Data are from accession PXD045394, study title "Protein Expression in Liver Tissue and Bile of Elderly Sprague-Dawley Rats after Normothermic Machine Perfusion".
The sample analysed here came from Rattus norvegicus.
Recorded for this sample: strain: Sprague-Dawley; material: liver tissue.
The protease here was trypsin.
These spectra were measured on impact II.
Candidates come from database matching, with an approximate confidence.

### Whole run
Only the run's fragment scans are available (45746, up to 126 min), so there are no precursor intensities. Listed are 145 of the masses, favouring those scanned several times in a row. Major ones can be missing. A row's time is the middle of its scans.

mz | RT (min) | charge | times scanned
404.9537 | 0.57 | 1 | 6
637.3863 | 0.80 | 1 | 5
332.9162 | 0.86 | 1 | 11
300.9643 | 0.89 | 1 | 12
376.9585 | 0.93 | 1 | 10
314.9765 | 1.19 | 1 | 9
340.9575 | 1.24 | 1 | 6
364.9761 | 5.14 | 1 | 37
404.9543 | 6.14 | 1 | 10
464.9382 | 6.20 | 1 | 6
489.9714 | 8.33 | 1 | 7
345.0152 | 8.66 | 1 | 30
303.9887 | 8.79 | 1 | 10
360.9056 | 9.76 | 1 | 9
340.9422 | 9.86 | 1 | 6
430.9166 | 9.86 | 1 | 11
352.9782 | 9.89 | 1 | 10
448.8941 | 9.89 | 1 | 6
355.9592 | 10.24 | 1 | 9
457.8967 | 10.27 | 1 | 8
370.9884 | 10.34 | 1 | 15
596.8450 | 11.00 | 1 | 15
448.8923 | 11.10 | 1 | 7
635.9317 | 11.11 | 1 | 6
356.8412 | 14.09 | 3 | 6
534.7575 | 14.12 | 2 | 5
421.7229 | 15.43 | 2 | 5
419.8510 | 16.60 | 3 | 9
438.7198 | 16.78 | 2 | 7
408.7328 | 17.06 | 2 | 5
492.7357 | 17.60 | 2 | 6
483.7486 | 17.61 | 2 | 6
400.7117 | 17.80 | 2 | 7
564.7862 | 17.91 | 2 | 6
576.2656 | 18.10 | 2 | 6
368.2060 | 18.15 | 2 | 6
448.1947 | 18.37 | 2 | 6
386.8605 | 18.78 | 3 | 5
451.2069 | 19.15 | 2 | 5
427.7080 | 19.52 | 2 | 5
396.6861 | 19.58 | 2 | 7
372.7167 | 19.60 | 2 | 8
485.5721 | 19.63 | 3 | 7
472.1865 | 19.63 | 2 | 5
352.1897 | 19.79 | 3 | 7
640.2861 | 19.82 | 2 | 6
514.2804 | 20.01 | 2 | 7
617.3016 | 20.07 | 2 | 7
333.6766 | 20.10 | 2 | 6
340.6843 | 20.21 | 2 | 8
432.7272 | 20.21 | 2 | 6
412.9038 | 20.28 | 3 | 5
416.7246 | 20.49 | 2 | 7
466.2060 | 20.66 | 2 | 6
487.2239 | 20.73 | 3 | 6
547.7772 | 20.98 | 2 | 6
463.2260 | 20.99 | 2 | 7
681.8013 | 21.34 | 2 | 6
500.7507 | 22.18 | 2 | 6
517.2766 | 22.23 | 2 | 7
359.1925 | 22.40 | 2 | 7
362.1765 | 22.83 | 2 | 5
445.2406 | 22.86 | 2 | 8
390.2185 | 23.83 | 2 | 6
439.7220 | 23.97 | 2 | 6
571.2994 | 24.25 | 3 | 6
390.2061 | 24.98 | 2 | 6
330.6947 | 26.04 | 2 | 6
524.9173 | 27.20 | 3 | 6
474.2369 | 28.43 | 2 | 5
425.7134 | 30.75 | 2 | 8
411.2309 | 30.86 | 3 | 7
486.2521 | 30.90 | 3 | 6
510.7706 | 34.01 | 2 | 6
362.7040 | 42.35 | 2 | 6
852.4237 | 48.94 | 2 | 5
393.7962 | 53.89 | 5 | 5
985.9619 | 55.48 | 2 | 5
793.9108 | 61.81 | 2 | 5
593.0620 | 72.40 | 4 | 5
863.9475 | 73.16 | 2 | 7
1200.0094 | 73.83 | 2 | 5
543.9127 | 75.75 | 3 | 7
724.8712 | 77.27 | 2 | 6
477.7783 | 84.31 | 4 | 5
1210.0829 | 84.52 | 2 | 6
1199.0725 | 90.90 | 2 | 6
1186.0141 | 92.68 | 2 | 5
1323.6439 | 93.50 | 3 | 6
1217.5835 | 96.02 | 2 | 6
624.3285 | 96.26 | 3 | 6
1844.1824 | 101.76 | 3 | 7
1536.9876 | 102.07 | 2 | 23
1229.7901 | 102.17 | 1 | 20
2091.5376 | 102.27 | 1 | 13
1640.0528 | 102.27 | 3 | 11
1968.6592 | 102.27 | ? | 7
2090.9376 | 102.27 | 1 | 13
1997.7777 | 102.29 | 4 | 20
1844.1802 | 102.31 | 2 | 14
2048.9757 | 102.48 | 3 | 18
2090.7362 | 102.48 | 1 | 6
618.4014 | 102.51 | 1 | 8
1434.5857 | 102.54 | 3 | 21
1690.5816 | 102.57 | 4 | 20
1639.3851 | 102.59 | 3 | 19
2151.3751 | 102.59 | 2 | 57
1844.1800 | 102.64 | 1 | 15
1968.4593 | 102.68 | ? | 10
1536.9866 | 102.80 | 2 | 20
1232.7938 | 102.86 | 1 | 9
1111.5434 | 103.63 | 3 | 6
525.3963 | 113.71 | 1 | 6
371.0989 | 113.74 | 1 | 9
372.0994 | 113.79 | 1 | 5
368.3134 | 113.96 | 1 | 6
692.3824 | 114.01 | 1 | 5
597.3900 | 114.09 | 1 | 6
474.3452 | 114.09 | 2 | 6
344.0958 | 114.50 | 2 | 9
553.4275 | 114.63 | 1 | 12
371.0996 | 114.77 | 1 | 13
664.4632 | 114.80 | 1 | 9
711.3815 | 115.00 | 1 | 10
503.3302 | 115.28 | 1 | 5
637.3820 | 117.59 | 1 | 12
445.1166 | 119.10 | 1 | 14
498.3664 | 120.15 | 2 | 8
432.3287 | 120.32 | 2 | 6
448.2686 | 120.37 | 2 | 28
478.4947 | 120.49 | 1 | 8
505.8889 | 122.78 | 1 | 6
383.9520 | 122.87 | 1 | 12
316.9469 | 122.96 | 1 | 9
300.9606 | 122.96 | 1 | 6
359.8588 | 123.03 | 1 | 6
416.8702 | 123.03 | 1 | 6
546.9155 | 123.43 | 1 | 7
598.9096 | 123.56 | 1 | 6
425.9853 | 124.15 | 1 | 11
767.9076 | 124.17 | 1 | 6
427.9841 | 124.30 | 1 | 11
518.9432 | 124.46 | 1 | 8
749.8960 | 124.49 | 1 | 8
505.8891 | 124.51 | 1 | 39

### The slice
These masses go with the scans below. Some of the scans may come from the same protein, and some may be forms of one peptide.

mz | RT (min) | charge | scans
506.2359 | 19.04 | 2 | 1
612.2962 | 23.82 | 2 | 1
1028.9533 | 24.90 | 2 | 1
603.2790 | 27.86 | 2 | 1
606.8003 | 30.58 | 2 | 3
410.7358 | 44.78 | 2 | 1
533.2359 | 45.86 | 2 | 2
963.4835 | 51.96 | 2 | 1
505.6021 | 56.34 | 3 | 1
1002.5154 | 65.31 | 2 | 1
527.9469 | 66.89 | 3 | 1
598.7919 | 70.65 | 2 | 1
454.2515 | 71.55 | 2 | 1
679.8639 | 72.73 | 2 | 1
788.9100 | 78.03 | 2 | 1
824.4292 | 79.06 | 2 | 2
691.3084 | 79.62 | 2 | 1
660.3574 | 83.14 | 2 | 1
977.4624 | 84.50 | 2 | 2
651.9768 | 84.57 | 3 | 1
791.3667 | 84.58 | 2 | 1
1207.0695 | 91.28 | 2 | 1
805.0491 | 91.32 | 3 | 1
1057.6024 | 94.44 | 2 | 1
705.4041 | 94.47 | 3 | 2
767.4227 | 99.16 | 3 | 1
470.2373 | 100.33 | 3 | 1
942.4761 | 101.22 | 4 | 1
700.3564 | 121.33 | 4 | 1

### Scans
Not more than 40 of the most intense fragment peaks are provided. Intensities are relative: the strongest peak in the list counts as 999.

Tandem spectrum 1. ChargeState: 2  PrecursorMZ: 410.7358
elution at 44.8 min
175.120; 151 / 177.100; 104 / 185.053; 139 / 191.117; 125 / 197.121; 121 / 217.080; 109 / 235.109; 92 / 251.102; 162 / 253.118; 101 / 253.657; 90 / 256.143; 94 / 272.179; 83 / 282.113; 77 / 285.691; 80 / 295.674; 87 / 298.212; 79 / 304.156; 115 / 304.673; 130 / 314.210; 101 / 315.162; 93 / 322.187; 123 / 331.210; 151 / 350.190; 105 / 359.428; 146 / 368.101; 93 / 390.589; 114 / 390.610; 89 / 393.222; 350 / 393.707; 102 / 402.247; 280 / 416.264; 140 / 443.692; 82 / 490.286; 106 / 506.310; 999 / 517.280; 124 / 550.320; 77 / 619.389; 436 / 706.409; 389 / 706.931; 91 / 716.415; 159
Marked peaks: 175.120 y1, 322.187 y2, 393.222 y3, 506.310 y4, 253.657 y4^2, 619.389 y5, 315.162 b3, 185.053 b2-17, 298.212 internal ILA
Possible peptides:
  NSILAFR	0.98
Source protein: Aminoacylase-1A (Acy1a, Q6AYS7) (or a close relative)

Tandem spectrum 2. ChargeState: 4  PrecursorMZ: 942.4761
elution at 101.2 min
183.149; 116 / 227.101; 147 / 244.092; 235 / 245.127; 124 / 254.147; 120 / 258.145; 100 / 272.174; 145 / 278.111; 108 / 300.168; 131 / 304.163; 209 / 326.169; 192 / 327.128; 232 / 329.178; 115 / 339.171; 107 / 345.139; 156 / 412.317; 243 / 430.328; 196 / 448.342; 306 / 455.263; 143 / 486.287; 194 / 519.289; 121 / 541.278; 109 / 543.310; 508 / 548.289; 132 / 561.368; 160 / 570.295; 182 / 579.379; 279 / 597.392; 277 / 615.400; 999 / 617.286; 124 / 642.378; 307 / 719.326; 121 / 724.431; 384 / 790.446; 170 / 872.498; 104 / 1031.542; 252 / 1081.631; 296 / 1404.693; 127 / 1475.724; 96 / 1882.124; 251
Marked peaks: 724.431 y6, 1081.631 y9, 244.092 b2, 345.139 b3, 327.128 b3-18
Possible peptides:
  DQTVSLSPSLFNPEDFKPLDPTQEPIFPPELLR	0.60
Source protein: Xanthine dehydrogenase/oxidase (Xdh, P22985), if the peptide is right

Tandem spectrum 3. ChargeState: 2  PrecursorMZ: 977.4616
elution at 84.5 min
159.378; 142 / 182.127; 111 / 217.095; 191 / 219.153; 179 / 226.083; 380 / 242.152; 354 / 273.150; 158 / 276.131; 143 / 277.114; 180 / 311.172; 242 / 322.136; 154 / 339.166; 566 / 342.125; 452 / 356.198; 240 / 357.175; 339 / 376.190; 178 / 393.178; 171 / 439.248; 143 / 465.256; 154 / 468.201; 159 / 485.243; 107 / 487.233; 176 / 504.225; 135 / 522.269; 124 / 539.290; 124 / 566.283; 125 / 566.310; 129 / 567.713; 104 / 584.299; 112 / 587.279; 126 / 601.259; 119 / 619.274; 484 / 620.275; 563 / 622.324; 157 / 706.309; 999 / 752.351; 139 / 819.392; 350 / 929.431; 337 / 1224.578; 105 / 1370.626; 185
Marked peaks: 393.178 y3, 619.274 y5, 706.309 y6, 819.392 y7, 1370.626 y11, 357.175 b3, 485.243 b4, 584.299 b5, 601.259 y5-18, 929.431 y8-18, 226.083 b2-18, 339.166 b3-18, 468.201 b4-17, 566.283 b5-18, 242.152 internal LQ
Possible peptides:
  ENLQVFEFQLSPEDMK	0.90
Source protein: Aldo-keto reductase family 1, member C13 (Akr1c12, A0A8I6AWI6)

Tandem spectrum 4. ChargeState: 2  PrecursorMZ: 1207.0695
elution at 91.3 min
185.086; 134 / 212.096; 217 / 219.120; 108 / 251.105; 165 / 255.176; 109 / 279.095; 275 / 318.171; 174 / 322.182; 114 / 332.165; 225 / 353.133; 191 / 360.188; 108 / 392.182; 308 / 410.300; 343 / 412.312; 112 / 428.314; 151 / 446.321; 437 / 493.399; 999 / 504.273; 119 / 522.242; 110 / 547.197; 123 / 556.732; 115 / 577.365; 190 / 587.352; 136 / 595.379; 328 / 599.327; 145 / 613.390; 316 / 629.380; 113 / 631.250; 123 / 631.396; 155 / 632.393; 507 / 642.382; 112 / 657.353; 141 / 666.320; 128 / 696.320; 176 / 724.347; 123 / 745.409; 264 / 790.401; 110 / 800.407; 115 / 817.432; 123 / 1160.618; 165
Marked peaks: 745.409 y6, 1160.618 y11, 279.095 b2, 392.182 b3, 251.105 a2
Possible peptides:
  DYLTTFYSFDSGTVAEQEIVK	0.60
Source protein: Similar to indolethylamine N-methyltransferase, isoform CRA_a (Inmt, A6K0X3), if the peptide is right

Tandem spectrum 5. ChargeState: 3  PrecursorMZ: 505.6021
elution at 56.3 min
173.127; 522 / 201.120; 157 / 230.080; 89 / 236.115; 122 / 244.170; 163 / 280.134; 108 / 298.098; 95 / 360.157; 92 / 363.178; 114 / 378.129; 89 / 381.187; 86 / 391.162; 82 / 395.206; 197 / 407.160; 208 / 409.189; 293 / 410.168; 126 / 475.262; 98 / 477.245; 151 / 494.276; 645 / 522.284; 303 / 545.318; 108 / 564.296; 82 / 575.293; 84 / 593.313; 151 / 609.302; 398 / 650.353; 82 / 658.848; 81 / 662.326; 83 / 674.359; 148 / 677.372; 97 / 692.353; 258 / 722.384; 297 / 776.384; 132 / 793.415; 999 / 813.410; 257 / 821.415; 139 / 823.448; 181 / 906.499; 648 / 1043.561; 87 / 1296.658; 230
Marked peaks: 395.206 y3, 494.276 y4, 1043.561 y9, 522.284 y9^2, 593.313 y11^2, 201.120 b2, 609.302 b6, 722.384 b7, 793.415 b8, 906.499 b9, 477.245 y4-17, 776.384 y7-17, 1296.658 y12-18, 173.127 a2
Possible peptides:
  SLEAAHLAIDVGYR	0.99
Source protein: Aldo-keto reductase family 1, member C13 (Akr1c12, A0A8I6AWI6)

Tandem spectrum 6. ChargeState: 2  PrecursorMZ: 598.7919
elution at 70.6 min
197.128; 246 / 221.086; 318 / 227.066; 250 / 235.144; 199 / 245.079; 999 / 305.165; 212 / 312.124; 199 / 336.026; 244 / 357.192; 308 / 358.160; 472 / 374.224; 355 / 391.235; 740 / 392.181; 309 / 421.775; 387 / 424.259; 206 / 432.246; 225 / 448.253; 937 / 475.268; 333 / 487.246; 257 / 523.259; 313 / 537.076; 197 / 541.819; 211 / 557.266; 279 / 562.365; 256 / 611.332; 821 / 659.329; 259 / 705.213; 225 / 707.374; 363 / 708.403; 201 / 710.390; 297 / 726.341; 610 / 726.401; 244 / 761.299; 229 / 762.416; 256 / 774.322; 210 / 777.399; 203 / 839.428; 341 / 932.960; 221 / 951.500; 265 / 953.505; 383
Marked peaks: 391.235 y3, 448.253 y4, 726.341 y6, 839.428 y7, 245.079 b2, 358.160 b3, 227.066 b2-18, 392.181 internal LDY
Possible peptides:
  EDILDYGPFK	0.99
Source protein: Dolichyl-diphosphooligosaccharide--protein glycosyltransferase subunit 1 (Rpn1, P07153)

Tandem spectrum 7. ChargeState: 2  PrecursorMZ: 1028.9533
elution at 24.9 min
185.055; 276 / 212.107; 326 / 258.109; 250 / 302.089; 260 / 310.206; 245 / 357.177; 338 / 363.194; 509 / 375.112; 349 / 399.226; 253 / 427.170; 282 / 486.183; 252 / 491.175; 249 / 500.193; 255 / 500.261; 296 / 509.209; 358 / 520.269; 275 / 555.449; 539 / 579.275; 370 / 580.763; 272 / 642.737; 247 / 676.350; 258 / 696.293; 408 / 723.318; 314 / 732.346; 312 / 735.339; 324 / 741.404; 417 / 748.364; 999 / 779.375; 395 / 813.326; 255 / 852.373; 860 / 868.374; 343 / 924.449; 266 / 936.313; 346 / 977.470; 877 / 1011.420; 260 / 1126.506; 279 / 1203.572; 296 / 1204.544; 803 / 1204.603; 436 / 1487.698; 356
Marked peaks: 363.194 y3, 579.275 y5, 1203.572 y12, 779.375 y16^2, 500.193 b5, 735.339 y15-17^2
Possible peptides:
  SPEEGAGPEPSGQSPATDSTR	0.60
Source protein: Extended synaptotagmin-1 (Esyt1, Q9Z1X1), if the peptide is right

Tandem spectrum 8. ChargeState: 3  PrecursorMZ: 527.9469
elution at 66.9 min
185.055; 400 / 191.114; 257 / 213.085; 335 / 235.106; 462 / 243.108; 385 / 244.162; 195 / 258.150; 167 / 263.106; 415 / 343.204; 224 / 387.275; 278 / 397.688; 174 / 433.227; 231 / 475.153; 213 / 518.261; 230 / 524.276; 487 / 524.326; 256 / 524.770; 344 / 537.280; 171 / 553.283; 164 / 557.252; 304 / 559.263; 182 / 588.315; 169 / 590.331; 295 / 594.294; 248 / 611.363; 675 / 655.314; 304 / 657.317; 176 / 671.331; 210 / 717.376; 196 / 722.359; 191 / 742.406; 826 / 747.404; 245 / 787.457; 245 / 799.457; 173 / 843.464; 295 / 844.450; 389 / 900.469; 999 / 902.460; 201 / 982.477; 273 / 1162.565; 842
Marked peaks: 244.162 y2, 747.404 y6, 213.085 b2, 594.294 b6, 722.359 b7, 843.464 y7-17
Possible peptides:
  DPPANVQLFQEVPK	0.90
Source protein: Xanthine dehydrogenase/oxidase (Xdh, P22985)

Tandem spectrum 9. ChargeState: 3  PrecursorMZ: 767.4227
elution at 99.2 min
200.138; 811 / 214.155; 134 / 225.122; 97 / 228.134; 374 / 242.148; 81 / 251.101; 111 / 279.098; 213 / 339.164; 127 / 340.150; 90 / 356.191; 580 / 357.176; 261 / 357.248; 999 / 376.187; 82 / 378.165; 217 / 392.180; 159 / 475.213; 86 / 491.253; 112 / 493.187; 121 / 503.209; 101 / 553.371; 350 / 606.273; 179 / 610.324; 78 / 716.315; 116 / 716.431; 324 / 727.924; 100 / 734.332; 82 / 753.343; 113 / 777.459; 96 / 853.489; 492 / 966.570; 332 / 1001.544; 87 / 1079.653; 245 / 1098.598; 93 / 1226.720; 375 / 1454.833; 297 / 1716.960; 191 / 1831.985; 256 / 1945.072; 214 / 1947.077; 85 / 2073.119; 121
Marked peaks: 357.248 y3, 553.371 y5, 716.431 y6, 853.489 y7, 966.570 y8, 1079.653 y9, 1226.720 y10, 1454.833 y12, 727.924 y12^2, 777.459 y13^2, 1716.960 y14, 1831.985 y15, 1945.072 y16, 2073.119 y17, 228.134 b2, 356.191 b3, 339.164 b3-17, 200.138 a2, 214.155 internal LQ-28, 242.148 internal LQ, 251.101 internal DY-28, 279.098 internal DY, 357.176 internal QLD, 376.187 internal DLF, 378.165 internal DYV, 392.180 internal LDY, 493.187 internal DYVD
Possible peptides:
  NLQLDYVDLFLIHYPVPIK	0.99
Source protein: Aldo-keto reductase family 1, member C13 (Akr1c12, A0A8I6AWI6)

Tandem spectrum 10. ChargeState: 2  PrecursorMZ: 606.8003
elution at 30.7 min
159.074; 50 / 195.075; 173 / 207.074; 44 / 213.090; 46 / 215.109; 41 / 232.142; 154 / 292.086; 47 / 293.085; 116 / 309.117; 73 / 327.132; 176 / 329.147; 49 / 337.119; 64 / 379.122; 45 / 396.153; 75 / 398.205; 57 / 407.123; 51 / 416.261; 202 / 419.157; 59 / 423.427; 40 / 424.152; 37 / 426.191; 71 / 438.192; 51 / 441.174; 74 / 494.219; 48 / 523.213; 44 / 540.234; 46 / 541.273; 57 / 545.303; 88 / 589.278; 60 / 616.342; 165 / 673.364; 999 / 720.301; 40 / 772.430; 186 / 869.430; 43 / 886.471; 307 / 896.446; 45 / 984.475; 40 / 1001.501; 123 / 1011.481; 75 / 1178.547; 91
Marked peaks: 416.261 y4, 545.303 y5, 673.364 y6, 1001.501 y9, 984.475 y9-17, 195.075 b2-17, 523.213 b5-17, 329.147 internal QEA
Possible peptides:
  PNQEAQEAVAR	0.80
Source protein: Plectin (Plec, P30427), if the peptide is right

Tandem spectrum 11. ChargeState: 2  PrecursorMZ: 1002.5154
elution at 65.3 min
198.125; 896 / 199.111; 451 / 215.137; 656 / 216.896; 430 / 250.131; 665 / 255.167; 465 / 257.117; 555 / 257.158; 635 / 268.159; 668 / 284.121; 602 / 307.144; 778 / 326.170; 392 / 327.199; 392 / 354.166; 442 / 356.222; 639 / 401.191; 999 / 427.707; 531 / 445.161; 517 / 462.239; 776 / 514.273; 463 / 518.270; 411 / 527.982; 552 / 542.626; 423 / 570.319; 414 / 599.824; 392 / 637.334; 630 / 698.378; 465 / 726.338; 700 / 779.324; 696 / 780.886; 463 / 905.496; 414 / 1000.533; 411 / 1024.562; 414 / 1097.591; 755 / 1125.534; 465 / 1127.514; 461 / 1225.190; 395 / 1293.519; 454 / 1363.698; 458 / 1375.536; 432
Marked peaks: 1000.533 y8, 1097.591 y9, 599.824 y10^2, 356.222 b3, 780.886 y13-17^2, 215.137 a2
Possible peptides:
  EIIATDYTPQNLQELQK	0.90
Source protein: Similar to indolethylamine N-methyltransferase, isoform CRA_a (Inmt, A6K0X3)

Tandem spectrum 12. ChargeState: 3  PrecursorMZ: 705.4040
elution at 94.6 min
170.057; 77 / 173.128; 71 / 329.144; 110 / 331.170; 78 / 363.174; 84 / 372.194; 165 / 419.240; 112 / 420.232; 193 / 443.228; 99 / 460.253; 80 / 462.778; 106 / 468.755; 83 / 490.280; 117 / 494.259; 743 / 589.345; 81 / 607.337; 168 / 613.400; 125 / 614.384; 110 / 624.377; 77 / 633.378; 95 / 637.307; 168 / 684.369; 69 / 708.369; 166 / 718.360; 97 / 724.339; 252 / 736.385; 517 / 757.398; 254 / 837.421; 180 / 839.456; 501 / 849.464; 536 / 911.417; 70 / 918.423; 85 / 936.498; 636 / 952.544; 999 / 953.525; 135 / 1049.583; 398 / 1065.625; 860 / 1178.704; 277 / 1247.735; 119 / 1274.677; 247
Marked peaks: 494.259 y4, 607.337 y5, 736.385 y6, 849.464 y7, 936.498 y8, 468.755 y8^2, 1049.583 y9, 839.456 b7, 420.232 b7^2, 952.544 b8, 1065.625 b9, 1178.704 b10, 633.378 b11^2, 1247.735 b11-18, 624.377 b11-18^2
Possible peptides:
  TLLRPEEILLSIEIPYSK	0.90
Source protein: Xanthine dehydrogenase/oxidase (Xdh, P22985)

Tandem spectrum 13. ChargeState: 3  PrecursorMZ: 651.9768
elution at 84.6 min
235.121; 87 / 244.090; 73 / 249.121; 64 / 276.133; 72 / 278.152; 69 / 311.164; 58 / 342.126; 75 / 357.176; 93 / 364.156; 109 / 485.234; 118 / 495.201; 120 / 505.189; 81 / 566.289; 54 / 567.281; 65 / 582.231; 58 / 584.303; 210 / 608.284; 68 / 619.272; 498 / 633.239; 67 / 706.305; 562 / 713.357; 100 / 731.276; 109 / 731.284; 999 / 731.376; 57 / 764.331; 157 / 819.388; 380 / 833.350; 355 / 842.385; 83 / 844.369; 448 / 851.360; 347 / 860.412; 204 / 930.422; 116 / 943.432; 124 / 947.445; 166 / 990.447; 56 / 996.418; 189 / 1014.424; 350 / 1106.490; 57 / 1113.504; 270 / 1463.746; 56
The same neutral mass as scan 3, at another charge and at about the same time. Shared peaks include scan 3's b3, b4, b5, y5, y6 and y7.
Marked peaks: 278.152 y2, 619.272 y5, 706.305 y6, 819.388 y7, 947.445 y8, 244.090 b2, 357.176 b3, 485.234 b4, 584.303 b5, 731.376 b6, 860.412 b7, 505.189 y4-17, 930.422 y8-17, 566.289 b5-18, 567.281 b5-17, 713.357 b6-18, 990.447 b8-17, 276.133 internal FQ, 342.126 internal PED
Possible peptides:
  ENLQVFEFQLSPEDMK	0.99
Source protein: Aldo-keto reductase family 1, member C13 (Akr1c12, A0A8I6AWI6)
Further peaks fit a co-eluting peptide: HPWDDISYVLPEHMSM [z=3] - 731.284 y6, 764.331 b6, 844.369 y7, 851.360 b7, 943.432 y8, 1014.424 b8, 1106.490 y9, 1113.504 b9

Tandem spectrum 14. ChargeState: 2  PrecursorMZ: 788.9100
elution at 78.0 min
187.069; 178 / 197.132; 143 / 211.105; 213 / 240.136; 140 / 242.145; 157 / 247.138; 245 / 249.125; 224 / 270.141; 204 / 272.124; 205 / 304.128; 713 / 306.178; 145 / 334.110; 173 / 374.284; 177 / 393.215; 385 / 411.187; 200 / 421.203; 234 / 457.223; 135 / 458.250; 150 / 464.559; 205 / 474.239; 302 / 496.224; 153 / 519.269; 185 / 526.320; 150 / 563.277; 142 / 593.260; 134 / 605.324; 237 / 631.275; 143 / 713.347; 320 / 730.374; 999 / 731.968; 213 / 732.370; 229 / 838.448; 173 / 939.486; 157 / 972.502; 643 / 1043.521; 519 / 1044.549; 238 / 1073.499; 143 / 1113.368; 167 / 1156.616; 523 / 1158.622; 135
Marked peaks: 730.374 y6, 972.502 y8, 1043.521 y9, 1156.616 y10, 421.203 b4, 605.324 b6, 713.347 y6-17, 304.128 b3-18
Possible peptides:
  SSFVLALEPELESR	0.80
Source protein: Dolichyl-diphosphooligosaccharide--protein glycosyltransferase subunit 1 (Rpn1, P07153), if the peptide is right

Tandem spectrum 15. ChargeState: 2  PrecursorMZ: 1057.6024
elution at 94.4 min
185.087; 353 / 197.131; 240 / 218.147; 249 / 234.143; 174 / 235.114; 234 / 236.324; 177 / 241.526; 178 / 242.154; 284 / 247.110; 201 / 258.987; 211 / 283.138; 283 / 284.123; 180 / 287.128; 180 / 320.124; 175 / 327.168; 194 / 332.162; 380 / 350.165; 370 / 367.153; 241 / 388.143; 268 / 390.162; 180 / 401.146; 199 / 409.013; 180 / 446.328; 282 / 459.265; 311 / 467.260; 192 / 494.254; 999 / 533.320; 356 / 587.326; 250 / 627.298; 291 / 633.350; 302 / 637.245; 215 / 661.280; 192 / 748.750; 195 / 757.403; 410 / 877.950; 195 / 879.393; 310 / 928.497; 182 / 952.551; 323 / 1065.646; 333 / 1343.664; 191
Same neutral mass as scan 12, in a different charge state and at about the same time. Shared peaks include scan 12's b8, b9 and y4.
Marked peaks: 234.143 y2, 494.254 y4, 952.551 b8, 1065.646 b9, 533.320 b9^2, 197.131 b2-18
Possible peptides:
  TLLRPEEILLSIEIPYSK	0.60
Source protein: Xanthine dehydrogenase/oxidase (Xdh, P22985), if the peptide is right

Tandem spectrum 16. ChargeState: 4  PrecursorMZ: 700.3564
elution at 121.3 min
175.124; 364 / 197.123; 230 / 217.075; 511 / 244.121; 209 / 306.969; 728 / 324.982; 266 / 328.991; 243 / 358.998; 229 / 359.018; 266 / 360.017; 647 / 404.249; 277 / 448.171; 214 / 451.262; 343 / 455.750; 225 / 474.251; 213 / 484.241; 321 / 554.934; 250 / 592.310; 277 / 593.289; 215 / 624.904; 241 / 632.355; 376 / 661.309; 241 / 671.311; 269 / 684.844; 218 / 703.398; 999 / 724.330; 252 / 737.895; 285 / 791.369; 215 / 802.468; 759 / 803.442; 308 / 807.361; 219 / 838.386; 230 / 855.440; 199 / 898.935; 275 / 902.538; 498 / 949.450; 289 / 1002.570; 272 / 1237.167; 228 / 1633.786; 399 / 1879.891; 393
Marked peaks: 404.249 y4, 632.355 y6, 703.398 y7, 802.468 y8, 451.262 y9^2, 1002.570 y10, 1633.786 b15, 898.935 b16^2, 949.450 b17^2, 1879.891 b17-18
Possible peptides:
  GKPILHFMGTSTFSEYTVVADISVAK	0.90
Source protein: Alcohol dehydrogenase class-3 (Adh4, Q7TQ90)

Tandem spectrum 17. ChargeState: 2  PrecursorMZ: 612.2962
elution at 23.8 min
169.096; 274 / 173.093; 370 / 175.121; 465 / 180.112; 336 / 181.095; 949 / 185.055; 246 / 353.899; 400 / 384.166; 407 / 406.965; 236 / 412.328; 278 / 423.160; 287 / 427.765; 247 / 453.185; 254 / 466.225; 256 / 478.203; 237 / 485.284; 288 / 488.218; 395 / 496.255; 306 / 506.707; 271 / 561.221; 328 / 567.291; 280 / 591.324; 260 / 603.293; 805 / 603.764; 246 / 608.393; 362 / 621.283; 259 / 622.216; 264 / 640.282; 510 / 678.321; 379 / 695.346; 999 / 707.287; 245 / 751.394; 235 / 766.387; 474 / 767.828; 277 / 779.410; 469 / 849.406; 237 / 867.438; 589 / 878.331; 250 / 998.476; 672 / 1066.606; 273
Marked peaks: 175.121 y1, 496.255 y4, 567.291 y5, 695.346 y6, 766.387 y7, 867.438 y8, 998.476 y9, 678.321 y6-17, 640.282 b6-17, 603.293 precursor-18^2
Possible peptides:
  QPMTAQAASYR	0.99
Source protein: RNA-binding protein 14 (Rbm14, M0R9Q1)

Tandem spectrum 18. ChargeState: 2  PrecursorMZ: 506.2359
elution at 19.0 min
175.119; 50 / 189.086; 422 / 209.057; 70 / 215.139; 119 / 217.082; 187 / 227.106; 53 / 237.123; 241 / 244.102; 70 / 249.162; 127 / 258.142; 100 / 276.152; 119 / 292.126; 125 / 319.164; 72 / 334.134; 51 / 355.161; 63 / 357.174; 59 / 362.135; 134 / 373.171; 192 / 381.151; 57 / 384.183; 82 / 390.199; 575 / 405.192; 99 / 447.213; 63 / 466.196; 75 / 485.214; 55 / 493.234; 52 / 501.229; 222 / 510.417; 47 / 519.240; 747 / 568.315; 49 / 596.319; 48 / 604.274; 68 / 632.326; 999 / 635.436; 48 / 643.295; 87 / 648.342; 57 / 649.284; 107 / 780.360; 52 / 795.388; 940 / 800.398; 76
Marked peaks: 276.152 y2, 390.199 y3, 519.240 y4, 632.326 y5, 795.388 y6, 217.082 b2, 493.234 b4, 258.142 y2-18, 373.171 y3-17, 501.229 y4-18, 362.135 b3-18, 189.086 a2, 357.174 internal IEN
Possible peptides:
  DTYIENEK	0.90
Source protein: Dolichyl-diphosphooligosaccharide--protein glycosyltransferase subunit 1 (Rpn1, P07153)

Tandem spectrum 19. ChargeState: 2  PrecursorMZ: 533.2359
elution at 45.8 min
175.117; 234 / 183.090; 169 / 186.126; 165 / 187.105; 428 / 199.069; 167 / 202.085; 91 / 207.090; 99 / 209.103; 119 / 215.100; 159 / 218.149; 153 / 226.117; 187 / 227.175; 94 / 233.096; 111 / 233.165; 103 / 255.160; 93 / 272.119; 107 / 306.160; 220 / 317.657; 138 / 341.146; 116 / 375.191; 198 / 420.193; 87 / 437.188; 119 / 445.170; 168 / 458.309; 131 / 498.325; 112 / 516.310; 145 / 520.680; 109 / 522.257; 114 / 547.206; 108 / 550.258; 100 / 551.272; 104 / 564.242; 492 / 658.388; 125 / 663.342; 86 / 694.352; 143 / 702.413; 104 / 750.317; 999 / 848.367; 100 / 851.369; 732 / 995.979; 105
Marked peaks: 175.117 y1, 306.160 y2, 564.242 y4, 750.317 y5, 851.369 y6, 215.100 b2, 547.206 y4-17, 187.105 a2, 445.170 internal WEE
Possible peptides:
  DVTWEEMR	0.99
Source protein: ER membrane protein complex subunit 2 (Emc2, B0BNG0)

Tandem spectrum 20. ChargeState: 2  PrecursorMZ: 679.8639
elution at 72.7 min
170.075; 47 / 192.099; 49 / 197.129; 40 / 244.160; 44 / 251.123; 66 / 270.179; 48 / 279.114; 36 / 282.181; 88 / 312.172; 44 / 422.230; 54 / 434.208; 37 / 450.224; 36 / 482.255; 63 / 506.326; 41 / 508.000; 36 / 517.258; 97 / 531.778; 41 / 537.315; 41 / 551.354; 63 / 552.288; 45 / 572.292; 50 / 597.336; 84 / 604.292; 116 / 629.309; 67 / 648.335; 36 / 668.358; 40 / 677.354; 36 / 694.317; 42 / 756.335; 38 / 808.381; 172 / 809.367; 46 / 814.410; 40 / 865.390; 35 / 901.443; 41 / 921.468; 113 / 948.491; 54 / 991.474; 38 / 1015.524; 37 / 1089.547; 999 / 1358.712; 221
Marked peaks: 517.258 y4, 604.292 y5, 808.381 y7, 921.468 y8, 1089.547 y10, 270.179 b3, 551.354 b6, 282.181 internal IPA
Possible peptides:
  VGIPALGFSPMNR	0.85
Source protein: Aminoacylase-1A (Acy1a, Q6AYS7) (or a close relative)

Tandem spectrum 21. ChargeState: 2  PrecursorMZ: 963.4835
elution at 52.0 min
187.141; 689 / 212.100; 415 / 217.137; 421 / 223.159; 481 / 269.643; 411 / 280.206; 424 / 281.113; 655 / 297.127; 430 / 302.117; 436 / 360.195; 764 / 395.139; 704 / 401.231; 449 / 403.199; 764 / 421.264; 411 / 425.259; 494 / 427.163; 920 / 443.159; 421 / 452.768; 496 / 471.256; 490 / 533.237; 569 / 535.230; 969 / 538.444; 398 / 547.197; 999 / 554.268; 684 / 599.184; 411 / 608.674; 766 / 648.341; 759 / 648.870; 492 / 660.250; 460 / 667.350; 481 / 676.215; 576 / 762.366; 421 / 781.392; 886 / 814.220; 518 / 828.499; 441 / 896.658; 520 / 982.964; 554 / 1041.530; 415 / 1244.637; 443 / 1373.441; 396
Marked peaks: none made
Possible peptides: unassigned

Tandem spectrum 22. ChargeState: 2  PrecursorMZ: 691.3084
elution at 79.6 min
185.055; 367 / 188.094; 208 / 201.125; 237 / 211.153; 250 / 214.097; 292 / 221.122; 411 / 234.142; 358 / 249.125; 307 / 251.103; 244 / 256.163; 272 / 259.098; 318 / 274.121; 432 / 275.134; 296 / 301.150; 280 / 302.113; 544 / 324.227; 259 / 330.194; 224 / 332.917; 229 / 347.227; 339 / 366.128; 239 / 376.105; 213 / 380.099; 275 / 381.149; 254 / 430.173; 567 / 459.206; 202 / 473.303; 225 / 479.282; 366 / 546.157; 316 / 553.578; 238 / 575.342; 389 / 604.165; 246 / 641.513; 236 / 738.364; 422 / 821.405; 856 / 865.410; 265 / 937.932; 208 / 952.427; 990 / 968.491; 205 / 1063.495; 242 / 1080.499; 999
Marked peaks: 234.142 y2, 347.227 y3, 575.342 y5, 821.405 y7, 1080.499 y9, 302.113 b2, 430.173 b3, 1063.495 y9-17, 274.121 a2
Possible peptides:
  DWQMDMDLLSK	0.99
Source protein: 26S proteasome non-ATPase regulatory subunit 6 (Psmd6, Q6PCT9)

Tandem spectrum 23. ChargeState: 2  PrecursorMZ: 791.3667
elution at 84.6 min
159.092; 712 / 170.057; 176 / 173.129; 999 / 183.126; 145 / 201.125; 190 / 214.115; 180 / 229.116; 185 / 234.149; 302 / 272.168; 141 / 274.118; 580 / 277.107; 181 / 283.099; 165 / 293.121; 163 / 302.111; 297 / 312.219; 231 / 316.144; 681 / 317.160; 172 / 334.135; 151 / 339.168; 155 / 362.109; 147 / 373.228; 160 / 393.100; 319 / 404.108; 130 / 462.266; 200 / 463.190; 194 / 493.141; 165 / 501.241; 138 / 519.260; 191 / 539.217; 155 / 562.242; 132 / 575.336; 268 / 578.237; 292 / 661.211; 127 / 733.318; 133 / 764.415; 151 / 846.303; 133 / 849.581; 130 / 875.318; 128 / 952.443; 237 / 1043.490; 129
Marked peaks: 234.149 y2, 575.336 y5, 952.443 y8, 201.125 b2, 316.144 b3, 173.129 a2, 493.141 internal MDMD, 159.092 imm. W
Possible peptides:
  SLDWQMDMDLLSK	0.90
Source protein: 26S proteasome non-ATPase regulatory subunit 6 (Psmd6, Q6PCT9)

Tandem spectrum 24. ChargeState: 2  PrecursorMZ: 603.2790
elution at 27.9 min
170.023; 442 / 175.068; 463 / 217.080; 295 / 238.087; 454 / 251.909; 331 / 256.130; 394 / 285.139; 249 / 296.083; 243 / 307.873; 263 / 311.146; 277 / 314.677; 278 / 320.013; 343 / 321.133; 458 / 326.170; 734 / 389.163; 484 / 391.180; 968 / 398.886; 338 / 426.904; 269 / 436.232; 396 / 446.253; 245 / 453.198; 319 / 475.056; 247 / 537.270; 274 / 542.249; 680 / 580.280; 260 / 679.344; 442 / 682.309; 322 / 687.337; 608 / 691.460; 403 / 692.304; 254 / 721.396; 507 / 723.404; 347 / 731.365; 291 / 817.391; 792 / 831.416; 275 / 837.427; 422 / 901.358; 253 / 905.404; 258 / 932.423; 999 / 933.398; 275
Marked peaks: 391.180 y3, 817.391 y7, 932.423 y8, 175.068 b2, 389.163 b4, 256.130 b3-18, 326.170 internal PLD
Possible peptides:
  SSVDESPLDEK	0.90
Source protein: Aldo-keto reductase family 1, member C13 (Akr1c12, A0A8I6AWI6)

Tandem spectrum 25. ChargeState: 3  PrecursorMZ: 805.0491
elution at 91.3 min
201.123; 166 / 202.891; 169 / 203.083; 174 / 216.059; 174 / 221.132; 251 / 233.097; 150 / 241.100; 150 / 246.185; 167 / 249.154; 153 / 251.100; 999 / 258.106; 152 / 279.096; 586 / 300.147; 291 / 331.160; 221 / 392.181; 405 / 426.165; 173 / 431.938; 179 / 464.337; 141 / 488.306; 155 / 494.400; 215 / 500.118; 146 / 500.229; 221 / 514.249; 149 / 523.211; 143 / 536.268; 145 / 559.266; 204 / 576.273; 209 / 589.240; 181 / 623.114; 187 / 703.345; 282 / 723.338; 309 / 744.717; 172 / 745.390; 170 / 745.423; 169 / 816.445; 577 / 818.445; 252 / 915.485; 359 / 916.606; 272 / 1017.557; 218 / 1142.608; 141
Marked peaks: 246.185 y2, 488.306 y4, 745.423 y6, 816.445 y7, 279.096 b2, 392.181 b3, 1142.608 y11-18, 703.345 y13-17^2, 576.273 b5-18, 723.338 b6-18, 251.100 a2, 201.123 internal TV, 258.106 internal EQ
Possible peptides:
  DYLTTFYSFDSGTVAEQEIVK	0.90
Source protein: Similar to indolethylamine N-methyltransferase, isoform CRA_a (Inmt, A6K0X3)

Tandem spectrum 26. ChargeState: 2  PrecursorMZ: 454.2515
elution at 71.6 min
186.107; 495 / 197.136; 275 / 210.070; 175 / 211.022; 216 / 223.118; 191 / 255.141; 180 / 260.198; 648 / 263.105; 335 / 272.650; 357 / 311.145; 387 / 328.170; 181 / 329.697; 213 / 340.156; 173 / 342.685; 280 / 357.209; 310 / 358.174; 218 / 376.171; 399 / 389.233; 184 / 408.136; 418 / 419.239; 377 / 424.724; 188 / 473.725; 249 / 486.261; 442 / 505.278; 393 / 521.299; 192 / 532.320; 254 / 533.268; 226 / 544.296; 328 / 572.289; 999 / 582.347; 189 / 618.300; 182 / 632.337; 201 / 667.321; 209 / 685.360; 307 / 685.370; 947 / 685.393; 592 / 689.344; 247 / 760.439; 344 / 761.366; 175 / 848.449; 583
Marked peaks: 419.239 y3, 532.320 y4, 760.439 y6, 263.105 b2, 255.141 y2-17, 358.174 b3-18
Possible peptides:
  FDLLFPR	0.90
Source protein: Cytochrome P450 family 8 subfamily B member 1 (Cyp8b1, G3V8J2)

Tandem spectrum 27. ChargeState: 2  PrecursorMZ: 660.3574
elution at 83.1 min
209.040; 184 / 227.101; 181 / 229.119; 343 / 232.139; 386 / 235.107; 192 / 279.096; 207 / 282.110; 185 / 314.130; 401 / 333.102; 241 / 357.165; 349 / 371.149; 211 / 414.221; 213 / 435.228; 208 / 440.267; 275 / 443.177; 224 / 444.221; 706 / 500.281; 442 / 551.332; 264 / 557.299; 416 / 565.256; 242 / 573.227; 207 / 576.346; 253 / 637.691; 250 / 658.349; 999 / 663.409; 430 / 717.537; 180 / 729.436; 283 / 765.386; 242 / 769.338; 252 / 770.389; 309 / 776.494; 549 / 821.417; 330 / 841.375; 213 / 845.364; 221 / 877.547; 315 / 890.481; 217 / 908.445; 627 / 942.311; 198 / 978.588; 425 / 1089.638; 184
Marked peaks: 663.409 y5, 776.494 y6, 877.547 y7, 978.588 y8, 443.177 b4, 770.389 b7, 1089.638 y9-18, 314.130 a3
Possible peptides:
  DPETTLLVYLR	0.99
Source protein: Xanthine dehydrogenase/oxidase (Xdh, P22985)

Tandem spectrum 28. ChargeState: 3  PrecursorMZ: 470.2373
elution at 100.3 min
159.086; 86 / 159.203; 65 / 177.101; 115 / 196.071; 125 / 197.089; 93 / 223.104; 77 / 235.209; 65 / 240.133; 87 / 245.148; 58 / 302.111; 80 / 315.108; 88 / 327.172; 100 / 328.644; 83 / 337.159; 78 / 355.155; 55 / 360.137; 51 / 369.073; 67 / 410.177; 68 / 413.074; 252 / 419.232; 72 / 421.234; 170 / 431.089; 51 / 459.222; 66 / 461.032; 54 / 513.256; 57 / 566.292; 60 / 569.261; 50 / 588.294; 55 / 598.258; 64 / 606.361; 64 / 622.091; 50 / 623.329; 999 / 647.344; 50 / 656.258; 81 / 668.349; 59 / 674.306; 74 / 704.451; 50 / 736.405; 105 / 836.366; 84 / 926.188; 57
Marked peaks: 623.329 y5, 736.405 y6, 647.344 y11^2, 355.155 b4-18, 656.258 b6-17
Possible peptides:
  DGISNWLGFMLR	0.55
Source protein: Cytochrome P450 family 8 subfamily B member 1 (Cyp8b1, G3V8J2), if the peptide is right

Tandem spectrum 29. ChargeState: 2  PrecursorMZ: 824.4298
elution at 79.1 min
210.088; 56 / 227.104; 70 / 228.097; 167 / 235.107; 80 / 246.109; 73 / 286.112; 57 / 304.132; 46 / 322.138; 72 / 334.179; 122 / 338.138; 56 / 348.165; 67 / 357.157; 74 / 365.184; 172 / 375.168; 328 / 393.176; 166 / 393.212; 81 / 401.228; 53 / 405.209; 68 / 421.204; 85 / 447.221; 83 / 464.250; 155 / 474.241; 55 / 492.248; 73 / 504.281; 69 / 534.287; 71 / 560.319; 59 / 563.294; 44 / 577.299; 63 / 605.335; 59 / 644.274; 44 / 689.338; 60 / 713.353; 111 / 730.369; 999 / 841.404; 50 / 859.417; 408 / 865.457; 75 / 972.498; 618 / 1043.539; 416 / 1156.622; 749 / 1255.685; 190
Marked peaks: 504.281 y4, 730.369 y6, 859.417 y7, 972.498 y8, 1043.539 y9, 1156.622 y10, 1255.685 y11, 246.109 b3, 393.176 b4, 492.248 b5, 605.335 b6, 713.353 y6-17, 841.404 y7-18, 421.204 y7-18^2, 228.097 b3-18, 375.168 b4-18, 474.241 b5-18, 365.184 a4, 464.250 a5, 227.104 internal EP, 235.107 internal SF, 304.132 internal SSF-18, 322.138 internal SSF, 334.179 internal SFV
Possible peptides:
  ASSFVLALEPELESR	0.99
Source protein: Dolichyl-diphosphooligosaccharide--protein glycosyltransferase subunit 1 (Rpn1, P07153)

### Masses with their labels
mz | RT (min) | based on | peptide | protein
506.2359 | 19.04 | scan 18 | DTYIENEK | Rpn1
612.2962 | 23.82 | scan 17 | QPMTAQAASYR | Rbm14
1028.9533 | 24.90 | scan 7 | SPEEGAGPEPSGQSPATDSTR (uncertain) | Esyt1, if the peptide is right
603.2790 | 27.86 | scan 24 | SSVDESPLDEK | Akr1c12
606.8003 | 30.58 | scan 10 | PNQEAQEAVAR (uncertain) | Plec, if the peptide is right
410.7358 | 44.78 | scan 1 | NSILAFR | Acy1a (or a close relative)
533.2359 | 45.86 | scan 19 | DVTWEEMR | Emc2
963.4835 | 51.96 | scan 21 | unassigned | -
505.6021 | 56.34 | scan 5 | SLEAAHLAIDVGYR | Akr1c12
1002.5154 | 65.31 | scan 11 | EIIATDYTPQNLQELQK | Inmt
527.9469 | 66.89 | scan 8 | DPPANVQLFQEVPK | Xdh
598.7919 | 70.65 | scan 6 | EDILDYGPFK | Rpn1
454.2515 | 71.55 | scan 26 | FDLLFPR | Cyp8b1
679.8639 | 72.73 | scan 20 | VGIPALGFSPMNR | Acy1a (or a close relative)
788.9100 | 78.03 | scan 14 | SSFVLALEPELESR (uncertain) | Rpn1, if the peptide is right
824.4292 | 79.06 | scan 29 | ASSFVLALEPELESR | Rpn1
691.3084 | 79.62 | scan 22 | DWQMDMDLLSK | Psmd6
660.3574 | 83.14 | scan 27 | DPETTLLVYLR | Xdh
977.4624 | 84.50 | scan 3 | ENLQVFEFQLSPEDMK | Akr1c12
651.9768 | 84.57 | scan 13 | ENLQVFEFQLSPEDMK | Akr1c12
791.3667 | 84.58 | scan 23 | SLDWQMDMDLLSK | Psmd6
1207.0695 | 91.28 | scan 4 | DYLTTFYSFDSGTVAEQEIVK (uncertain) | Inmt, if the peptide is right
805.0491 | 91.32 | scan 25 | DYLTTFYSFDSGTVAEQEIVK | Inmt
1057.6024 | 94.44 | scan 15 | TLLRPEEILLSIEIPYSK (uncertain) | Xdh, if the peptide is right
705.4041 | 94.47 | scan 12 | TLLRPEEILLSIEIPYSK | Xdh
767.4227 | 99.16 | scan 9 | NLQLDYVDLFLIHYPVPIK | Akr1c12
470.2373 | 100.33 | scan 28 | DGISNWLGFMLR (uncertain) | Cyp8b1, if the peptide is right
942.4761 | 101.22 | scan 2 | DQTVSLSPSLFNPEDFKPLDPTQEPIFPPELLR (uncertain) | Xdh, if the peptide is right
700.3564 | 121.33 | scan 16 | GKPILHFMGTSTFSEYTVVADISVAK | Adh4

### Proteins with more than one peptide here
- Scans 1 and 20: 2 peptides of Aminoacylase-1A (Acy1a, Q6AYS7). These scans cover residues 224-230 and 355-367 of its 408 residues. Each could also come from a close relative.
- Scans 3, 5, 9, 13 and 24: 4 peptides of Aldo-keto reductase family 1, member C13 (Akr1c12, A0A8I6AWI6). These scans cover residues 34-47, 105-134 and 279-294 of its 323 residues.
- Scans 6, 18 and 29: 3 peptides of Dolichyl-diphosphooligosaccharide--protein glycosyltransferase subunit 1 (Rpn1, P07153). These scans cover residues 64-78, 193-202 and 578-585 of its 605 residues. Scan 14 may belong here too.
- Scans 8, 12 and 27: 3 peptides of Xanthine dehydrogenase/oxidase (Xdh, P22985). These scans cover residues 21-31, 395-412 and 552-565 of its 1331 residues. Scans 2 and 15 may belong here too.
- Scans 11 and 25: 2 peptides of Similar to indolethylamine N-methyltransferase, isoform CRA_a (Inmt, A6K0X3). These scans cover residues 20-40 and 81-97 of its 264 residues. Scan 4 may belong here too.
- Scans 22 and 23: 2 peptides of 26S proteasome non-ATPase regulatory subunit 6 (Psmd6, Q6PCT9). These scans cover residues 60-72 of its 389 residues.